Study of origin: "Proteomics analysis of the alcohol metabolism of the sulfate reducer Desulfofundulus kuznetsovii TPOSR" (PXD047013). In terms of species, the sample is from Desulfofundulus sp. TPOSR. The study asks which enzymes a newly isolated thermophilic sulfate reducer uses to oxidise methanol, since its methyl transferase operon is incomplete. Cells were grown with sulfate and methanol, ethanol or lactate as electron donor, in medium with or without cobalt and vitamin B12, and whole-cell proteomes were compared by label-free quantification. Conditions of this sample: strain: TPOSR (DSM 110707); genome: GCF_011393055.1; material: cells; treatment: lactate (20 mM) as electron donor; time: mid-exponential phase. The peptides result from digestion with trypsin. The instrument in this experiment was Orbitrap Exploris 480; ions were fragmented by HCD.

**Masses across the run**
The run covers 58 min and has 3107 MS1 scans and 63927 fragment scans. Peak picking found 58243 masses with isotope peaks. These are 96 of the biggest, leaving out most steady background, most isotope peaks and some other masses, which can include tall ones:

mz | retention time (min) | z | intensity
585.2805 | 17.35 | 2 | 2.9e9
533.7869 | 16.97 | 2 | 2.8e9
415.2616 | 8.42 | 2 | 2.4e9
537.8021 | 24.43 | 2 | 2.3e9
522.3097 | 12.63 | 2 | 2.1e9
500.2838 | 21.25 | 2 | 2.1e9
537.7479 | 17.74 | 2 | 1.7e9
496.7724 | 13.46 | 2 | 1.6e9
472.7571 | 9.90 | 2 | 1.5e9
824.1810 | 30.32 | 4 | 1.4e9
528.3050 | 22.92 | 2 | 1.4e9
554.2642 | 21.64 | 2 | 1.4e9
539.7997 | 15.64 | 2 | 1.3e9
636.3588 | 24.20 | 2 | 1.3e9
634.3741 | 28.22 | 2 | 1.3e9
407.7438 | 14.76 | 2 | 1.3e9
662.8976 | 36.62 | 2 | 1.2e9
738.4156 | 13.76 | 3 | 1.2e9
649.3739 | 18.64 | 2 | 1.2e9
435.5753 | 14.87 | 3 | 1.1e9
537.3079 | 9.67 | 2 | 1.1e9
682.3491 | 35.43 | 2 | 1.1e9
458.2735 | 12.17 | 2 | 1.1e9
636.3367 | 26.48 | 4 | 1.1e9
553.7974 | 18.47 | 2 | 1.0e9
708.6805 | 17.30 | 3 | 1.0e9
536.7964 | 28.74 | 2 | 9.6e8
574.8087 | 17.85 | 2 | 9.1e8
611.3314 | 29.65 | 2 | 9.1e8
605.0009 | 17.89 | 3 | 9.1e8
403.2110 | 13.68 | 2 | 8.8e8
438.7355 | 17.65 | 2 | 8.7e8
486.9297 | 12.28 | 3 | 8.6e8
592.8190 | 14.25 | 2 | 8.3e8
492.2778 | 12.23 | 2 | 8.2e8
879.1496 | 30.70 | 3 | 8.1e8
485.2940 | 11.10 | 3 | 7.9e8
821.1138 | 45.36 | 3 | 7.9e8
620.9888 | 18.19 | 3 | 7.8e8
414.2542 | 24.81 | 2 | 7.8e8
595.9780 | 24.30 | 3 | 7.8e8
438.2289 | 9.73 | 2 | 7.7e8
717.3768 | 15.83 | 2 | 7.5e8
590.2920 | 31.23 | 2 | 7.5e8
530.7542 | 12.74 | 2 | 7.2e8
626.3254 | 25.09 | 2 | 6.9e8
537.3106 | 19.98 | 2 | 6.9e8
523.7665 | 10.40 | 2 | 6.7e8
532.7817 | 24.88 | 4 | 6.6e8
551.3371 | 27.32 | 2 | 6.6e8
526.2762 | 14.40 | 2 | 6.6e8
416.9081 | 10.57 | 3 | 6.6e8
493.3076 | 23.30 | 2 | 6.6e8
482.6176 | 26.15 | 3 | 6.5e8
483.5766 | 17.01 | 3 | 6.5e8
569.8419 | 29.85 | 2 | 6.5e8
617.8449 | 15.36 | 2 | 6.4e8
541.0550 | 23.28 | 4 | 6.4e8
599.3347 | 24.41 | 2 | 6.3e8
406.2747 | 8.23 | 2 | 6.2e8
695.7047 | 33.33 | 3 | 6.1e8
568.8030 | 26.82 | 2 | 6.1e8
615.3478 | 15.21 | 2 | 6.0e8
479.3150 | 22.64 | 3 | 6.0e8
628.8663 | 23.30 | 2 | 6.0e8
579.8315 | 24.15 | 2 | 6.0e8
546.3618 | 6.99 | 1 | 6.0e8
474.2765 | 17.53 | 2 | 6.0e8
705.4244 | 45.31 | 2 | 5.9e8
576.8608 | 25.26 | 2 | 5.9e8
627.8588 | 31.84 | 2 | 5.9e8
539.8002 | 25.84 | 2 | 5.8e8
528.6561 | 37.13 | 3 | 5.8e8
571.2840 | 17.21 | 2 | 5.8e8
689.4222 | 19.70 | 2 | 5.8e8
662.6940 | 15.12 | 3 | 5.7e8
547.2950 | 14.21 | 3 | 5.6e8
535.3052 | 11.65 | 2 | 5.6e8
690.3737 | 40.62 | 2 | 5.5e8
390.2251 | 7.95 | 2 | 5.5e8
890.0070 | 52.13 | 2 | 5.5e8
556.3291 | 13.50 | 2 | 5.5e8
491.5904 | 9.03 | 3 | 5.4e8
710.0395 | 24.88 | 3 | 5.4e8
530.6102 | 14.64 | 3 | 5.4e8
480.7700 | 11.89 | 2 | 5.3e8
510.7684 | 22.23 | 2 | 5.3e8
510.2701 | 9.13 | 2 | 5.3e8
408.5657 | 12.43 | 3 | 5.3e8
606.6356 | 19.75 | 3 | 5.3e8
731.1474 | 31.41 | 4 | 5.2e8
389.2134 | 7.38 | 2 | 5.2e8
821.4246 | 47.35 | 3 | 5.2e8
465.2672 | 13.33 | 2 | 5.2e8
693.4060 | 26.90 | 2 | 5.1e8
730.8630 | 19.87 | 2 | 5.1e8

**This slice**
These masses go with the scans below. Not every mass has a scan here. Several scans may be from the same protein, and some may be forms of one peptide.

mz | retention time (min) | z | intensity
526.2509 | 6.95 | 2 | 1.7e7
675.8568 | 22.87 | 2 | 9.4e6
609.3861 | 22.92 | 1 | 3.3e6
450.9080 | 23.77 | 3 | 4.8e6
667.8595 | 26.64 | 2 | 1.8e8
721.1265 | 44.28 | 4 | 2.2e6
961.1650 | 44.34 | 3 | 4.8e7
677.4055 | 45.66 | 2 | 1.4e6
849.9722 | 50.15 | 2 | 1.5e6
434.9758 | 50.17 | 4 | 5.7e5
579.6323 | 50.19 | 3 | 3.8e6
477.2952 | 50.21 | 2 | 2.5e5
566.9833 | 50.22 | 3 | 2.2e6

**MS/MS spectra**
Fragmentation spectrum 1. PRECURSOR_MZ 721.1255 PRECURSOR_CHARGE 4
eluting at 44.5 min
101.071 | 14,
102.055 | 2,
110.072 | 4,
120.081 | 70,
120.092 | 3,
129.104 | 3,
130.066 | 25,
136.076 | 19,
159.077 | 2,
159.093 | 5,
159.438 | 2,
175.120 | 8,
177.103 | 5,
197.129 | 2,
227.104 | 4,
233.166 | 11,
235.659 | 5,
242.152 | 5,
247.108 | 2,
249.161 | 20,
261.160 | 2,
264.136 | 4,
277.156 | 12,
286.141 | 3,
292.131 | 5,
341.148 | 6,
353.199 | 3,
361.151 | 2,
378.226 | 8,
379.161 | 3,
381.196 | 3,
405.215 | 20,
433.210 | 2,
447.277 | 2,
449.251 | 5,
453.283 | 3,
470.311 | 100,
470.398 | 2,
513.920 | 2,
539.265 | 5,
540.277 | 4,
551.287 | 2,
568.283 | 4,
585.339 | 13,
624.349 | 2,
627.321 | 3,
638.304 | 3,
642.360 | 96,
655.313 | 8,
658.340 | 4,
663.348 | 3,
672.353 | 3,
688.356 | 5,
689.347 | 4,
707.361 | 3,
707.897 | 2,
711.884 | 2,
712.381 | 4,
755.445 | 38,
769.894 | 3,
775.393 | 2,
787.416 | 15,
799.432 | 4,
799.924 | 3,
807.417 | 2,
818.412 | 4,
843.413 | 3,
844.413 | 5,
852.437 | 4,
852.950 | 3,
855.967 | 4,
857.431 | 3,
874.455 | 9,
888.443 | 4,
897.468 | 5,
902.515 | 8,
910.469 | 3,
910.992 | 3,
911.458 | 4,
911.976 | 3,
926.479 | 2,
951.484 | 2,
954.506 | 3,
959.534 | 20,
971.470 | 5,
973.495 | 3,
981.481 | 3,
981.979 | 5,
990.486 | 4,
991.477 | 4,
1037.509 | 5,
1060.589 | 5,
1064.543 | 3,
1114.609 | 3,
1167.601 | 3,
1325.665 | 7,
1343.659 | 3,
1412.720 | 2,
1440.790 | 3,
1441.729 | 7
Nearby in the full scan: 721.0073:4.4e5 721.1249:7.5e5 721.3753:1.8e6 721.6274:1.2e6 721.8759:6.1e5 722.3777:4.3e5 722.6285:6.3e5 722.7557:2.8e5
First choice: YLQYSPENPLHVPPWTGFIGDPVVR - 0.99
From: CO-methylating acetyl-CoA synthase (SAMN02745219_00980, A0A1M6DN89, Desulfofundulus thermosubterraneus)
Ions assigned: 101.07 (immonium Q), 102.06 (immonium E), 110.07 (immonium H), 120.08 (immonium F), 136.08 (immonium Y), 159.08 (TG internal), 159.09 (immonium W), 175.12 (y1), 197.13 (VP internal), 227.10 (PE internal), 233.17 (FI-28 internal), 235.66 (y4^2+), 242.15 (LQ internal), 249.16 (a2), 261.16 (FI internal), 264.14 (QY-28 internal), 277.16 (b2), 286.14 (IGD internal), 292.13 (QY internal), 341.15 (PEN internal), 361.15 (QYS-18 internal), 378.23 (y7^2+), 379.16 (QYS internal), 381.20 (PPW internal), 405.22 (b3), 433.21 (FIGD internal), 447.28 (PLHV internal), 453.28 (y4-17), 470.31 (y4), 539.27 (PPWTG internal), 551.29 (PENPL internal), 568.28 (b4), 585.34 (y5), 624.35 (y6-18), 627.32 (a5), 642.36 (y6), 655.31 (b5), 711.88 (y13-18^2+), 712.38 (y13-17^2+), 755.45 (y7), 769.89 (b13^2+), 818.41 (b14^2+), 902.52 (y8), 911.46 (b15^2+), 959.53 (y9), 981.48 (b17-18^2+), 981.98 (b17-17^2+), 990.49 (b17^2+), 1060.59 (y10), 1441.73 (b12)

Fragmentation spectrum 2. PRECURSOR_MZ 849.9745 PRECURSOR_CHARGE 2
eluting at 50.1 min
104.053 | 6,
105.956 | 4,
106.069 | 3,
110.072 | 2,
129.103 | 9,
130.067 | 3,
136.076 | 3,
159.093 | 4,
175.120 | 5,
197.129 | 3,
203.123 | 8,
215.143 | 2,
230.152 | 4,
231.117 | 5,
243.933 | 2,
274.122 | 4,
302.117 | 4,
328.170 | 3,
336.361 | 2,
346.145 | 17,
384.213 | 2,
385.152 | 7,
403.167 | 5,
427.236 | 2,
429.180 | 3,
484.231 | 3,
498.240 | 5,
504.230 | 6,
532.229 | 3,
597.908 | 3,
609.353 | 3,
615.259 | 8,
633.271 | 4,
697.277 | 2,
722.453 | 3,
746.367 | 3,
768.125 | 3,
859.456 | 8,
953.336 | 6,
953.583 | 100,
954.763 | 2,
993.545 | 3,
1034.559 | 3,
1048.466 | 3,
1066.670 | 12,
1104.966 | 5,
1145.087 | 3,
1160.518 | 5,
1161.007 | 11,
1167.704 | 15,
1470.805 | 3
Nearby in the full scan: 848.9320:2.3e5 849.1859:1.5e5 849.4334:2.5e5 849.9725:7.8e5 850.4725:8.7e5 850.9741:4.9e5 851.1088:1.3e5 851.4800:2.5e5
First choice: MVDWTIPGEVLILGR - 0.90
From: CO-methylating acetyl-CoA synthase (SAMN02745219_00980, A0A1M6DN89, Desulfofundulus thermosubterraneus)
Ions assigned: 104.05 (immonium M), 159.09 (immonium W), 175.12 (y1), 203.12 (a2), 231.12 (b2), 274.12 (DW-28 internal), 302.12 (DW internal), 346.15 (b3), 385.15 (DWT-18 internal), 403.17 (DWT internal), 504.23 (a4), 532.23 (b4), 615.26 (b5-18), 633.27 (b5), 746.37 (b6), 953.58 (y9), 1066.67 (y10), 1167.70 (y11)

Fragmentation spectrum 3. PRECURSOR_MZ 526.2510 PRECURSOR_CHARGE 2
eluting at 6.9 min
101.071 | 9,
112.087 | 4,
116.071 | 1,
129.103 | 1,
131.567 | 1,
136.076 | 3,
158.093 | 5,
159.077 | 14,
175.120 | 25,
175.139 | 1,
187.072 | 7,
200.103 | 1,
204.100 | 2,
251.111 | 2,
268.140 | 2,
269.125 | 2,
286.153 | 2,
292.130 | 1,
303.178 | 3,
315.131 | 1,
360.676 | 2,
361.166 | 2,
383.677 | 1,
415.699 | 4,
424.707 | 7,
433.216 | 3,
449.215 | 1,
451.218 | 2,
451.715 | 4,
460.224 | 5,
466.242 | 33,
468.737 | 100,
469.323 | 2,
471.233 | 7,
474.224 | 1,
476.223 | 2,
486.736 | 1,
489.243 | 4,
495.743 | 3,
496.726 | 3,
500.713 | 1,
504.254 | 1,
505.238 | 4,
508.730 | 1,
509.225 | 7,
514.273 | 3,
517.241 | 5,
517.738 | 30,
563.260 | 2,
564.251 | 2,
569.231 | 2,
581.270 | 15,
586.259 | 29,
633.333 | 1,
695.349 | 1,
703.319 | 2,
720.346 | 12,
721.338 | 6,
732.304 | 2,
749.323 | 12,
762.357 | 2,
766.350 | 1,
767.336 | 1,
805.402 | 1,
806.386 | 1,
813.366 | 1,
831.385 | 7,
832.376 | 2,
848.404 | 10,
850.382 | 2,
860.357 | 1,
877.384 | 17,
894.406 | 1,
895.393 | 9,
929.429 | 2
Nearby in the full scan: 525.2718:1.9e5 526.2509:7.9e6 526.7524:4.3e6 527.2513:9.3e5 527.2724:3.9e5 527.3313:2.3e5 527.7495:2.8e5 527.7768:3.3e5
First choice: DAQRDYQR - 0.99
From: CO-methylating acetyl-CoA synthase (SAMN02745219_00980, A0A1M6DN89, Desulfofundulus thermosubterraneus)
Ions assigned: 101.07 (immonium Q), 112.09 (immonium R-17), 136.08 (immonium Y), 158.09 (y1-17), 159.08 (a2), 175.12 (y1), 187.07 (b2), 200.10 (AQ internal), 286.15 (y2-17), 292.13 (YQ internal), 303.18 (y2), 315.13 (b3), 360.68 (y5-17^2+), 424.71 (y6-17^2+), 433.22 (y6^2+), 449.22 (y3-17), 460.22 (y7-17^2+), 466.24 (y3), 468.74 (y7^2+), 471.23 (b4), 517.24 (precursor-18^2+), 517.74 (precursor-17^2+), 563.26 (y4-18), 569.23 (b5-17), 581.27 (y4), 586.26 (b5), 720.35 (y5-17), 732.30 (b6-17), 749.32 (b6), 848.40 (y6-17), 860.36 (b7-17), 877.38 (b7)

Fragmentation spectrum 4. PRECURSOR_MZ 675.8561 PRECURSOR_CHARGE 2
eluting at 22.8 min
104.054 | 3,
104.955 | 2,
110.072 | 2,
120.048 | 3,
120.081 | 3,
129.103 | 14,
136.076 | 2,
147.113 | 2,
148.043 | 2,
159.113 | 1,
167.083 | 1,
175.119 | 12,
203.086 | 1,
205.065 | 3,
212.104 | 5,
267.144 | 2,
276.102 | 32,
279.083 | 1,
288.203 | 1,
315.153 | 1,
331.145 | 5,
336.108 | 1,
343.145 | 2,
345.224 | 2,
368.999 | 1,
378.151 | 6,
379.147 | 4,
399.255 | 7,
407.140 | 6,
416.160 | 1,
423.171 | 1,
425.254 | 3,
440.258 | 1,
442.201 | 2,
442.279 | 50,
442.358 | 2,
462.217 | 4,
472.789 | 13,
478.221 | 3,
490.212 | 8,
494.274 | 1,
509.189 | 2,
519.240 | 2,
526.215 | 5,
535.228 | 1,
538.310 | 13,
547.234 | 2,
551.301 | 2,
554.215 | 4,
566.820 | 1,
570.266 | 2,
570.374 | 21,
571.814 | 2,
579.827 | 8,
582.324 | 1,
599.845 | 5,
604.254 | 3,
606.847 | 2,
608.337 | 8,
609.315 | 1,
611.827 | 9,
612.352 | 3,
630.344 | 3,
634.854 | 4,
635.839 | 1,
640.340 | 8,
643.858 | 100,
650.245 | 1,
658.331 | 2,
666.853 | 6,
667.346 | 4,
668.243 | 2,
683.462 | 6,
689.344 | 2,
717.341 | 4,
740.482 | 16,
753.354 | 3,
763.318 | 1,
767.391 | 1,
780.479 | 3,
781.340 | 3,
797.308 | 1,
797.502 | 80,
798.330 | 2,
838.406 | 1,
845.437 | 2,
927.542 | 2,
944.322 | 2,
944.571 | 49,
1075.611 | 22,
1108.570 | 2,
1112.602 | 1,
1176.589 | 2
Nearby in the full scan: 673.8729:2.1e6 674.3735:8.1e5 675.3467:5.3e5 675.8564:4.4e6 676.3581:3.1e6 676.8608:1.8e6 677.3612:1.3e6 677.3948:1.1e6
First choice: AGM[Oxidation]MFGGIKPGLR - 0.99
From: CO-methylating acetyl-CoA synthase (SAMN02745219_00980, A0A1M6DN89, Desulfofundulus thermosubterraneus)
Ions assigned: 104.05 (immonium M), 120.08 (immonium F), 175.12 (y1), 205.07 (GM[Oxidation] internal), 212.10 (b3-64), 276.10 (b3), 279.08 (M[Oxidation]M internal), 288.20 (y2), 336.11 (GM[Oxidation]M internal), 343.15 (b4-64), 345.22 (y3), 379.15 (a4), 399.26 (y8^2+), 407.14 (b4), 425.25 (y4-17), 442.28 (y4), 472.79 (y9^2+), 490.21 (b5-64), 526.22 (a5), 538.31 (y10^2+), 547.23 (b6-64), 554.22 (b5), 570.37 (y5), 579.83 (y11-64^2+), 604.25 (b7-64), 608.34 (y12-64^2+), 611.83 (y11^2+), 640.34 (y12^2+), 643.86 (precursor-64^2+), 650.25 (b7-18), 666.85 (precursor-18^2+), 667.35 (precursor-17^2+), 683.46 (y6), 717.34 (b8-64), 740.48 (y7), 780.48 (y8-17), 781.34 (b8), 797.50 (y8), 845.44 (b9-64), 927.54 (y9-17), 944.57 (y9), 1075.61 (y10), 1112.60 (b12-64), 1176.59 (b12)

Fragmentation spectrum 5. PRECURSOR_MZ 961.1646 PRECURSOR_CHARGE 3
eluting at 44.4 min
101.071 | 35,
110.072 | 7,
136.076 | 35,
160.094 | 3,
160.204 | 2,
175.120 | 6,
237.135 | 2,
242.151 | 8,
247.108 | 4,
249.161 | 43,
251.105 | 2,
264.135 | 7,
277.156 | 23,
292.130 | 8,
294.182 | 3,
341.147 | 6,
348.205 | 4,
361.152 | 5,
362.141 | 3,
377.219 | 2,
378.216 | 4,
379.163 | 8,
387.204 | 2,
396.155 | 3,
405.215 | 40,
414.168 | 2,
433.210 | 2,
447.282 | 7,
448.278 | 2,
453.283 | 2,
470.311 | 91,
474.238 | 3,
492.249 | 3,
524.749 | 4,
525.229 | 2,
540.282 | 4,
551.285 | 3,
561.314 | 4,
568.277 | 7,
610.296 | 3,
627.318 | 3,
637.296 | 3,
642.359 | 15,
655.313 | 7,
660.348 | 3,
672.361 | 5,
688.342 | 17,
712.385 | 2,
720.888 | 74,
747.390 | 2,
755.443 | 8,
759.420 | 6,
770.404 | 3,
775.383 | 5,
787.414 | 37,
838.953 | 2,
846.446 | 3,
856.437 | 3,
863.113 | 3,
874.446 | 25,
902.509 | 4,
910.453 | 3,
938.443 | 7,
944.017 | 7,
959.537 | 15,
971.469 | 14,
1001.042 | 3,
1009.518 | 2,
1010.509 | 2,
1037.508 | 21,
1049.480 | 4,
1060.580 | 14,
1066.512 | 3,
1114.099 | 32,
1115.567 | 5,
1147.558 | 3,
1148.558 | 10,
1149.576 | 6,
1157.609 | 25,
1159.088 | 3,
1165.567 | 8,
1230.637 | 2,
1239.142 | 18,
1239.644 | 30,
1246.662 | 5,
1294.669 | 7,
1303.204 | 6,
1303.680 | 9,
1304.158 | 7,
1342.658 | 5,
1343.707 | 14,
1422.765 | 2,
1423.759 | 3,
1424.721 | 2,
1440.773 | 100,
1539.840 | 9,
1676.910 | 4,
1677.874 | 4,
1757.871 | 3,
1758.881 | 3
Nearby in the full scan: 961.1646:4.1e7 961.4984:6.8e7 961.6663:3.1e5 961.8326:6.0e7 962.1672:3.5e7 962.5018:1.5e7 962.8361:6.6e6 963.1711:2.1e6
The same neutral mass as scan 1, at another charge and at about the same time. Recurring here: that scan's b5, y1, y4, y6, y7, y8, y9 and y10.
First choice: YLQYSPENPLHVPPWTGFIGDPVVR - 0.99
From: CO-methylating acetyl-CoA synthase (SAMN02745219_00980, A0A1M6DN89, Desulfofundulus thermosubterraneus)
Ions assigned: 101.07 (immonium Q), 110.07 (immonium H), 136.08 (immonium Y), 175.12 (y1), 237.14 (HV internal), 242.15 (LQ internal), 249.16 (a2), 251.11 (YS internal), 264.14 (QY-28 internal), 277.16 (b2), 292.13 (QY internal), 294.18 (VPP internal), 341.15 (PEN internal), 348.21 (PLH internal), 361.15 (QYS-18 internal), 377.22 (a3), 379.16 (QYS internal), 387.20 (b3-18), 405.22 (b3), 433.21 (FIGD internal), 453.28 (y4-17), 470.31 (y4), 492.25 (LQYS internal), 540.28 (a4), 551.29 (PENPL internal), 568.28 (b4), 627.32 (a5), 637.30 (b5-18), 642.36 (y6), 655.31 (b5), 672.36 (y12^2+), 688.34 (PENPLH internal), 720.89 (y13^2+), 755.44 (y7), 838.95 (y15^2+), 902.51 (y8), 944.02 (y17^2+), 959.54 (y9), 1001.04 (y18^2+), 1060.58 (y10), 1114.10 (y20^2+), 1157.61 (y21^2+), 1230.64 (y22-17^2+), 1239.14 (y22^2+), 1239.64 (y22^2+ iso1), 1246.66 (y11), 1294.67 (y23-17^2+), 1342.66 (b11), 1343.71 (y12), 1422.77 (y13-18), 1423.76 (y13-17), 1440.77 (y13), 1539.84 (y14), 1676.91 (y15)

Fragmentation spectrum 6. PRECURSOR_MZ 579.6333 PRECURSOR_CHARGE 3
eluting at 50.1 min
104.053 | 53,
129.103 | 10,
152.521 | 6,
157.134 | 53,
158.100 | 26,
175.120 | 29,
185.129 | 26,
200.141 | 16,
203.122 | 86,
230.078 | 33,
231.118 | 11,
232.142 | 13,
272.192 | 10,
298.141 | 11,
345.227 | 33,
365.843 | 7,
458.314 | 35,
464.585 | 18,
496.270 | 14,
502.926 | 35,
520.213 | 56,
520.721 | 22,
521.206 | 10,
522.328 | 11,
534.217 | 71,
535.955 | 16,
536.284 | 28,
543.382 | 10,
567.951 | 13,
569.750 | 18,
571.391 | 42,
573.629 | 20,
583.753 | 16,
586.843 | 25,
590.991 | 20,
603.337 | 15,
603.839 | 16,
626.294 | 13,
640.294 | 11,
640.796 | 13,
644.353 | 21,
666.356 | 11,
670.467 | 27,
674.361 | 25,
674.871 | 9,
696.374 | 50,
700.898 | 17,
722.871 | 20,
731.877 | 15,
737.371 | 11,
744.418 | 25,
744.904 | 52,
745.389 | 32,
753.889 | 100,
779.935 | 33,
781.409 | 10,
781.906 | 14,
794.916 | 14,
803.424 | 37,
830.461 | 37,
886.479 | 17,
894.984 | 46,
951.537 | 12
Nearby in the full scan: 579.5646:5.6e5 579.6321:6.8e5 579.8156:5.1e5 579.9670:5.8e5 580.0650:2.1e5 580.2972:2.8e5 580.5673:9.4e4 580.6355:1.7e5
First choice: MVDWTIPGEVLILGR plus a potassium ion in place of a proton (+37.956 Da), site not determined - 0.90
From: CO-methylating acetyl-CoA synthase (SAMN02745219_00980, A0A1M6DN89, Desulfofundulus thermosubterraneus)
Ions assigned: 104.05 (immonium M), 175.12 (y1), 203.12 (a2), 231.12 (b2), 232.14 (y2), 345.23 (y3), 458.31 (y4), 464.59 (y12^3+), 496.27 (y9^2+), 535.96 (y14^3+), 536.28 (y14^3+ iso1), 571.39 (y5), 573.63 (precursor-18^3+), 603.34 (y11^2+), 603.84 (y11^2+ iso1), 670.47 (y6), 696.37 (y12^2+), 745.39 (y13-17^2+), 753.89 (y13^2+), 794.92 (y14-17^2+), 803.42 (y14^2+)

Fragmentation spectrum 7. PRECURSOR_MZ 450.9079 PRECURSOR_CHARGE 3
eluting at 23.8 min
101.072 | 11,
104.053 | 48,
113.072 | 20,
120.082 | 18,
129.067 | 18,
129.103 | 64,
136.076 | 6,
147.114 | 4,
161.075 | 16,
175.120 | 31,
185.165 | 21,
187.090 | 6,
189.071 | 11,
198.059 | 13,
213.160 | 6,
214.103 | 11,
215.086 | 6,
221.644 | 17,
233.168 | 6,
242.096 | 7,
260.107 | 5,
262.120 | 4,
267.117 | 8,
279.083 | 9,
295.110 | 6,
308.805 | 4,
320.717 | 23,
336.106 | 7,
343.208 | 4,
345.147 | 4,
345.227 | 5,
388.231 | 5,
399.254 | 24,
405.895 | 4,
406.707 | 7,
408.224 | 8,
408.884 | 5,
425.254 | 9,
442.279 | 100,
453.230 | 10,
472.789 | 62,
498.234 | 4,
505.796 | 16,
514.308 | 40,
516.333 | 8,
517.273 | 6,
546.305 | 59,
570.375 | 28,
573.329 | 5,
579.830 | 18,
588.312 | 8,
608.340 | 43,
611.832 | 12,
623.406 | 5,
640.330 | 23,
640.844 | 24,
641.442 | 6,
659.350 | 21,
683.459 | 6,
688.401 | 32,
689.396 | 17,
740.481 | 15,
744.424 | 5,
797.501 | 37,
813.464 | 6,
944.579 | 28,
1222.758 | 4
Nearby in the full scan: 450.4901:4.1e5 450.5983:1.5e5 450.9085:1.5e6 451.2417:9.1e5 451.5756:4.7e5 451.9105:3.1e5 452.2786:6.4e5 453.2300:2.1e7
The same neutral mass as scan 4, in a different charge state. A modification may sit on another residue here, which would move the fragments between the two sites. The peaks in common include that scan's y5, y6, y7, y8, y8^2+, y9, y9^2+ and y11^2+.
First choice: AGMM[Oxidation]FGGIKPGLR - 0.99
From: CO-methylating acetyl-CoA synthase (SAMN02745219_00980, A0A1M6DN89, Desulfofundulus thermosubterraneus)
Ions assigned: 101.07 (a2), 104.05 (immonium M), 120.08 (immonium F), 129.07 (b2), 161.08 (GM-28 internal), 175.12 (y1), 189.07 (GM internal), 221.64 (y4^2+), 242.10 (b3-18), 260.11 (b3), 262.12 (FGG internal), 267.12 (M[Oxidation]F-28 internal), 279.08 (MM[Oxidation] internal), 295.11 (M[Oxidation]F internal), 336.11 (GMM[Oxidation] internal), 345.23 (y3), 399.25 (y8^2+), 408.22 (y11^3+), 425.25 (y4-17), 442.28 (y4), 472.79 (y9^2+), 514.31 (y10-64^2+), 546.31 (y10^2+), 570.38 (y5), 579.83 (y11-64^2+), 611.83 (y11^2+), 683.46 (y6), 740.48 (y7), 797.50 (y8), 944.58 (y9)

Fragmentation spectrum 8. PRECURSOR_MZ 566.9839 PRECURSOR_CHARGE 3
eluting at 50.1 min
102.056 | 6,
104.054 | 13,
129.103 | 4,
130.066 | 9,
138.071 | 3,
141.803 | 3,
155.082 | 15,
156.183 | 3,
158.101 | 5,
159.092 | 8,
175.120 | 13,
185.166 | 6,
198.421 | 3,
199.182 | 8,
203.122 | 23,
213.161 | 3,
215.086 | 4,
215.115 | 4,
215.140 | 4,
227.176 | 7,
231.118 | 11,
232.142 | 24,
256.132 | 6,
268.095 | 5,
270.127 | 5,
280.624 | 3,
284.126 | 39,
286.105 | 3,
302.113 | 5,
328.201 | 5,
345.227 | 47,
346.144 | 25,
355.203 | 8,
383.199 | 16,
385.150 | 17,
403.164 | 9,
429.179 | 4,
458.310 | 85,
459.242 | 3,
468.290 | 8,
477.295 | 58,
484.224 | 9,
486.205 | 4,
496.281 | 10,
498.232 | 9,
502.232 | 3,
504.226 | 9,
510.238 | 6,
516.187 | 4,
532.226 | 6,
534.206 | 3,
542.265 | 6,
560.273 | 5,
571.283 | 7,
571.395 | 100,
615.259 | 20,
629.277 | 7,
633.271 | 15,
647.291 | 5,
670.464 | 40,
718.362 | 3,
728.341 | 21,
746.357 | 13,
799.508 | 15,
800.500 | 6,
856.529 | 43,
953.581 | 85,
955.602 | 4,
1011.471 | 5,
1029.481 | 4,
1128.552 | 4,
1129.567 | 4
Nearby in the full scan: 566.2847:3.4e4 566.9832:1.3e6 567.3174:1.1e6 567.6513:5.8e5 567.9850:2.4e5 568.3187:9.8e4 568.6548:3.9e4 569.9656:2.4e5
Same neutral mass as scan 2, in a different charge state and at about the same time. Recurring here: scan 2's b2, b3, b4, b5, b6, y1 and y9.
First choice: MVDWTIPGEVLILGR - 0.99
From: CO-methylating acetyl-CoA synthase (SAMN02745219_00980, A0A1M6DN89, Desulfofundulus thermosubterraneus)
Ions assigned: 102.06 (immonium E), 104.05 (immonium M), 155.08 (PG internal), 159.09 (immonium W), 175.12 (y1), 185.17 (VL-28 internal), 199.18 (LI-28 internal), 203.12 (a2), 213.16 (VL internal), 215.12 (y2-17), 215.14 (TI internal), 227.18 (LI internal), 231.12 (b2), 232.14 (y2), 284.13 (PGE internal), 302.11 (DW internal), 328.20 (y3-17), 345.23 (y3), 346.14 (b3), 385.15 (DWT-18 internal), 403.16 (DWT internal), 458.31 (y4), 468.29 (y9-18^2+), 477.30 (y9^2+), 496.28 (PGEVL internal), 502.23 (VDWT internal), 532.23 (b4), 571.40 (y5), 615.26 (b5-18), 633.27 (b5), 670.46 (y6), 718.36 (a6), 728.34 (b6-18), 746.36 (b6), 799.51 (y7), 856.53 (y8), 953.58 (y9), 1011.47 (b9-18), 1029.48 (b9), 1128.55 (b10)

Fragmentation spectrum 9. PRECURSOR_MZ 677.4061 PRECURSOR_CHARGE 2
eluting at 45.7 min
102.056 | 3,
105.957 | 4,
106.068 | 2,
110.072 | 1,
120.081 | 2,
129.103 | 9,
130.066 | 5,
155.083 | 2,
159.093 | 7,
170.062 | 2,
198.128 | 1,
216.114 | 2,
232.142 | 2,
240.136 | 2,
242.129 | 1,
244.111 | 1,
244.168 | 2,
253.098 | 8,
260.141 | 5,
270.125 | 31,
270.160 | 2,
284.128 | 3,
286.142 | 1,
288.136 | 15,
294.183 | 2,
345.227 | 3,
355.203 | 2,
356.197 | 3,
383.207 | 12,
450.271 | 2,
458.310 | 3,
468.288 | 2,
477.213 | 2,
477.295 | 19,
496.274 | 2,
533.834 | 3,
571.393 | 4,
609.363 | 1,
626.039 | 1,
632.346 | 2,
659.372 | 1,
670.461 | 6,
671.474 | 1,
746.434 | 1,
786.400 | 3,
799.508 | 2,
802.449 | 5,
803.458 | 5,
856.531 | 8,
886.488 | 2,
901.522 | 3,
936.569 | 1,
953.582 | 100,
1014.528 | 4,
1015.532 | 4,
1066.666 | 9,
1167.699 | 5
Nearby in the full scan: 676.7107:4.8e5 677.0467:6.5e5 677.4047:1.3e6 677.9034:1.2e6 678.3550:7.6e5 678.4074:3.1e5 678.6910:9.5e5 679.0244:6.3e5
Against scan 8, the neutral mass is about 345.13 Da lighter. Shared peaks include scan 8's y3, y4, y5, y6, y7, y8, y9 and y9^2+. Shifted by that mass: that scan's b5 to 288.14 (b2 here).
First choice: WTIPGEVLILGR - 0.90
From: CO-methylating acetyl-CoA synthase (SAMN02745219_00980, A0A1M6DN89, Desulfofundulus thermosubterraneus)
Ions assigned: 102.06 (immonium E), 155.08 (PG internal), 159.09 (immonium W), 232.14 (y2), 260.14 (a2), 270.13 (b2-18), 284.13 (PGE internal), 286.14 (GEV internal), 288.14 (b2), 345.23 (y3), 383.21 (b3-18), 458.31 (y4), 468.29 (y9-18^2+), 477.30 (y9^2+), 533.83 (y10^2+), 571.39 (y5), 609.36 (PGEVLI internal), 670.46 (y6), 799.51 (y7), 856.53 (y8), 953.58 (y9), 1066.67 (y10)

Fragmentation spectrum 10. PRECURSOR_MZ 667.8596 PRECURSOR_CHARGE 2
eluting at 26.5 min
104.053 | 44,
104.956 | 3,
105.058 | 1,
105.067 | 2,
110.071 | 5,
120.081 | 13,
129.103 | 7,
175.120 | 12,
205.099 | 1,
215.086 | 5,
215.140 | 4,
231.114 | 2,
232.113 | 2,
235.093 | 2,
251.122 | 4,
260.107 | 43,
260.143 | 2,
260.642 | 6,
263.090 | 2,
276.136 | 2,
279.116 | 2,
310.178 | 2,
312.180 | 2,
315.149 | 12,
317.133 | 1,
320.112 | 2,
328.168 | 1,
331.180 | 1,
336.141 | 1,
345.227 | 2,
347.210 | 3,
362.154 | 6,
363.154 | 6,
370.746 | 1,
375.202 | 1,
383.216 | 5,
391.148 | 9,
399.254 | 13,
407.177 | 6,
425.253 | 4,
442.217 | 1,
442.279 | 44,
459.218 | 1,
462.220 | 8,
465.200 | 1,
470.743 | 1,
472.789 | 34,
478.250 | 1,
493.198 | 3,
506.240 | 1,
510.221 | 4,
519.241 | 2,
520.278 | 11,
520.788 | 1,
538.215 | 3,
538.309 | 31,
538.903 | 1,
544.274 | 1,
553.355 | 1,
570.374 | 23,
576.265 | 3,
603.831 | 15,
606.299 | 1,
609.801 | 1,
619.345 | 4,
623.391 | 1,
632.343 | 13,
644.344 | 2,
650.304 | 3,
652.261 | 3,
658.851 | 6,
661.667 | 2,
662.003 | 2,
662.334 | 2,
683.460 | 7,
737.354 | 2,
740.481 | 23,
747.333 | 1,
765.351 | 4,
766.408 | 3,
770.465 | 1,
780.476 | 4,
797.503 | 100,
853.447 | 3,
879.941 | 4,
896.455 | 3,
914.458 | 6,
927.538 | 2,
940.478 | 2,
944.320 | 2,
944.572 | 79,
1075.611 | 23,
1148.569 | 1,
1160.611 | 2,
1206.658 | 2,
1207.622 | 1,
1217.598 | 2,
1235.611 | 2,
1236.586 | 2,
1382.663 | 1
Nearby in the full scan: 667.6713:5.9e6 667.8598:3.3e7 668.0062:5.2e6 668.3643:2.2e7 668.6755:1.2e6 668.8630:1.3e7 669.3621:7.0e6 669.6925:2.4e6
Against scan 4, the neutral mass is about 15.99 Da lighter. The peaks in common include scan 4's y6, y7, y8, y8^2+, y9, y9^2+, y10 and y10^2+. Moved by the same mass: that scan's b3 to 260.11, b4 to 391.15, b5 to 538.22, b8 to 765.35, b12 to 1160.61.
First choice: AGMMFGGIKPGLR - 0.99
From: CO-methylating acetyl-CoA synthase (SAMN02745219_00980, A0A1M6DN89, Desulfofundulus thermosubterraneus)
Ions assigned: 104.05 (immonium M), 105.06 (immonium M iso1), 120.08 (immonium F), 175.12 (y1), 205.10 (FG internal), 232.11 (a3), 235.09 (MM-28 internal), 251.12 (MF-28 internal), 260.11 (b3), 263.09 (MM internal), 279.12 (MF internal), 320.11 (GMM internal), 336.14 (MFG internal), 345.23 (y3), 363.15 (a4), 370.75 (y7^2+), 375.20 (FGGI internal), 391.15 (b4), 399.25 (y8^2+), 425.25 (y4-17), 442.28 (y4), 472.79 (y9^2+), 510.22 (a5), 538.22 (b5), 538.31 (y10^2+), 570.37 (y5), 603.83 (y11^2+), 632.34 (y12^2+), 652.26 (b7), 658.85 (precursor-18^2+), 683.46 (y6), 737.35 (a8), 740.48 (y7), 747.33 (b8-18), 765.35 (b8), 780.48 (y8-17), 797.50 (y8), 927.54 (y9-17), 944.57 (y9), 1075.61 (y10), 1160.61 (b12), 1206.66 (y11)
Apparently also in the isolation window: ELAERVTDFSSFVHAHR, charge 3, m/z 667.67; its peaks: 312.18 (y2), 383.22 (y3), 520.28 (y4), 619.35 (y5), 853.45 (y7), 914.46 (b8), 940.48 (y8), 1148.57 (b10), 1382.66 (b12)

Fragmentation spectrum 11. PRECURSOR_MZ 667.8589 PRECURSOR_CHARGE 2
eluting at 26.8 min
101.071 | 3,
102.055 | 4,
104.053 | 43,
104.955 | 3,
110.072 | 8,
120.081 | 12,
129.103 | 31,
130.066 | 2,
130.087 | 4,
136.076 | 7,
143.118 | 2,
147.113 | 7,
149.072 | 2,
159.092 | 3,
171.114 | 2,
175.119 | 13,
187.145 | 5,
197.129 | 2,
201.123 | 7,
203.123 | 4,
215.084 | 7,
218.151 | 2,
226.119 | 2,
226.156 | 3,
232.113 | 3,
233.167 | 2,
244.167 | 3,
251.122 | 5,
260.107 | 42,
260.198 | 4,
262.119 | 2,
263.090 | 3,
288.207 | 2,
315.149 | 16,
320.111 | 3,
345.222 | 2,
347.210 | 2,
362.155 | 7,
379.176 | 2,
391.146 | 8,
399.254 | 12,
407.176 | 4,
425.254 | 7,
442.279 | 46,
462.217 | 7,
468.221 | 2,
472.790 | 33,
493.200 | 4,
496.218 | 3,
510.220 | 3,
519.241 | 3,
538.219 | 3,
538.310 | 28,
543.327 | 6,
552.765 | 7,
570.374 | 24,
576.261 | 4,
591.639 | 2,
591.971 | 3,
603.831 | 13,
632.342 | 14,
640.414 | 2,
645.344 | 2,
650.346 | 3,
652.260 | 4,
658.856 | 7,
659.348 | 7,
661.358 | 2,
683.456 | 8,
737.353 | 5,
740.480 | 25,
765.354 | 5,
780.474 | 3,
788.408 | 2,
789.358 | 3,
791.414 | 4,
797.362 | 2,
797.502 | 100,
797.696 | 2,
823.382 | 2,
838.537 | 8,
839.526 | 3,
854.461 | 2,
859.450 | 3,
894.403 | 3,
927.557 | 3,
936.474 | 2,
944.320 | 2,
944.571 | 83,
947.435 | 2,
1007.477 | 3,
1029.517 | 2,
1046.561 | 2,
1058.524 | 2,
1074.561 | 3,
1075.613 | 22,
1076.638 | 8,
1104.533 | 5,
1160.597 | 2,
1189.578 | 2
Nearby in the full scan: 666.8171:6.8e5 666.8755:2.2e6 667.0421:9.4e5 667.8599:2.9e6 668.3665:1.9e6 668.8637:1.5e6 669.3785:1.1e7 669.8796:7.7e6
The same precursor as scan 10 and at about the same time. The peaks in common include scan 10's y8, y8^2+, y9, y9^2+, y10, y10^2+, y11^2+ and y12^2+.
First choice: AGMMFGGIKPGLR - 0.99
From: CO-methylating acetyl-CoA synthase (SAMN02745219_00980, A0A1M6DN89, Desulfofundulus thermosubterraneus)
Ions assigned: 101.07 (a2), 104.05 (immonium M), 120.08 (immonium F), 143.12 (GI-28 internal), 171.11 (GI internal), 175.12 (y1), 226.16 (KP internal), 232.11 (a3), 260.11 (b3), 262.12 (FGG internal), 263.09 (MM internal), 288.21 (y2), 320.11 (GMM internal), 345.22 (y3), 391.15 (b4), 399.25 (y8^2+), 425.25 (y4-17), 442.28 (y4), 472.79 (y9^2+), 510.22 (a5), 538.22 (b5), 538.31 (y10^2+), 570.37 (y5), 603.83 (y11^2+), 632.34 (y12^2+), 652.26 (b7), 658.86 (precursor-18^2+), 659.35 (precursor-17^2+), 683.46 (y6), 740.48 (y7), 780.47 (y8-17), 797.50 (y8), 944.57 (y9), 1075.61 (y10), 1160.60 (b12)

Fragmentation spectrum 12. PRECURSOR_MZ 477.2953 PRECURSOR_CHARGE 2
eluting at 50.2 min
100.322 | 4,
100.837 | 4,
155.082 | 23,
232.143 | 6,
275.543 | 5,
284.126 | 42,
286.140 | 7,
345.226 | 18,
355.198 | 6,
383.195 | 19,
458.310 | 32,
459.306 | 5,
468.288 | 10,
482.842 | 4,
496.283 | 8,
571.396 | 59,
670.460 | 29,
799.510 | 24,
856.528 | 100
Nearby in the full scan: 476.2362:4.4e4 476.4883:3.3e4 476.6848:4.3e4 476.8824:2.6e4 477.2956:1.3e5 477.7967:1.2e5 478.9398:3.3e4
Compared with scan 9, this peptide measures about 400.22 Da lighter. Shared peaks include scan 9's y2, y3, y4, y5, y6, y7 and y8.
First choice: PGEVLILGR - 0.99
From: CO-methylating acetyl-CoA synthase (SAMN02745219_00980, A0A1M6DN89, Desulfofundulus thermosubterraneus)
Ions assigned: 155.08 (b2), 232.14 (y2), 284.13 (b3), 286.14 (GEV internal), 345.23 (y3), 355.20 (a4), 383.20 (b4), 458.31 (y4), 468.29 (precursor-18^2+), 496.28 (b5), 571.40 (y5), 670.46 (y6), 799.51 (y7), 856.53 (y8)

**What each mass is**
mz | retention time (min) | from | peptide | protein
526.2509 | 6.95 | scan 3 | DAQRDYQR | CO-methylating acetyl-CoA synthase (A0A1M6DN89)
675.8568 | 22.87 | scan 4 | AGM[Oxidation]MFGGIKPGLR | CO-methylating acetyl-CoA synthase (A0A1M6DN89)
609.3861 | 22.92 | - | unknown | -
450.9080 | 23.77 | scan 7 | AGMM[Oxidation]FGGIKPGLR | CO-methylating acetyl-CoA synthase (A0A1M6DN89)
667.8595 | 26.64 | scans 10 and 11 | AGMMFGGIKPGLR | CO-methylating acetyl-CoA synthase (A0A1M6DN89)
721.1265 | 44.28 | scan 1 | YLQYSPENPLHVPPWTGFIGDPVVR | CO-methylating acetyl-CoA synthase (A0A1M6DN89)
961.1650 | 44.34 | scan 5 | YLQYSPENPLHVPPWTGFIGDPVVR | CO-methylating acetyl-CoA synthase (A0A1M6DN89)
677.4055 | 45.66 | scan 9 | WTIPGEVLILGR | CO-methylating acetyl-CoA synthase (A0A1M6DN89)
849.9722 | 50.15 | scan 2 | MVDWTIPGEVLILGR | CO-methylating acetyl-CoA synthase (A0A1M6DN89)
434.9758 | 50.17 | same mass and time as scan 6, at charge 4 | MVDWTIPGEVLILGR + a potassium ion in place of a proton (+37.956 Da) (site open) | CO-methylating acetyl-CoA synthase (A0A1M6DN89)
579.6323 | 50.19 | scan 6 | MVDWTIPGEVLILGR with a potassium ion in place of a proton (+37.956 Da) (unlocalised) | CO-methylating acetyl-CoA synthase (A0A1M6DN89)
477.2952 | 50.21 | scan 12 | PGEVLILGR | CO-methylating acetyl-CoA synthase (A0A1M6DN89)
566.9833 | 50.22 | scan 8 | MVDWTIPGEVLILGR | CO-methylating acetyl-CoA synthase (A0A1M6DN89)

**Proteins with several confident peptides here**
- Scans 1, 2, 3, 4, 5, 6, 7, 8, 9, 10, 11 and 12: 6 peptides of CO-methylating acetyl-CoA synthase (SAMN02745219_00980, A0A1M6DN89, Desulfofundulus thermosubterraneus). These scans cover residues 121-145, 151-165 and 228-248 of its 732 residues.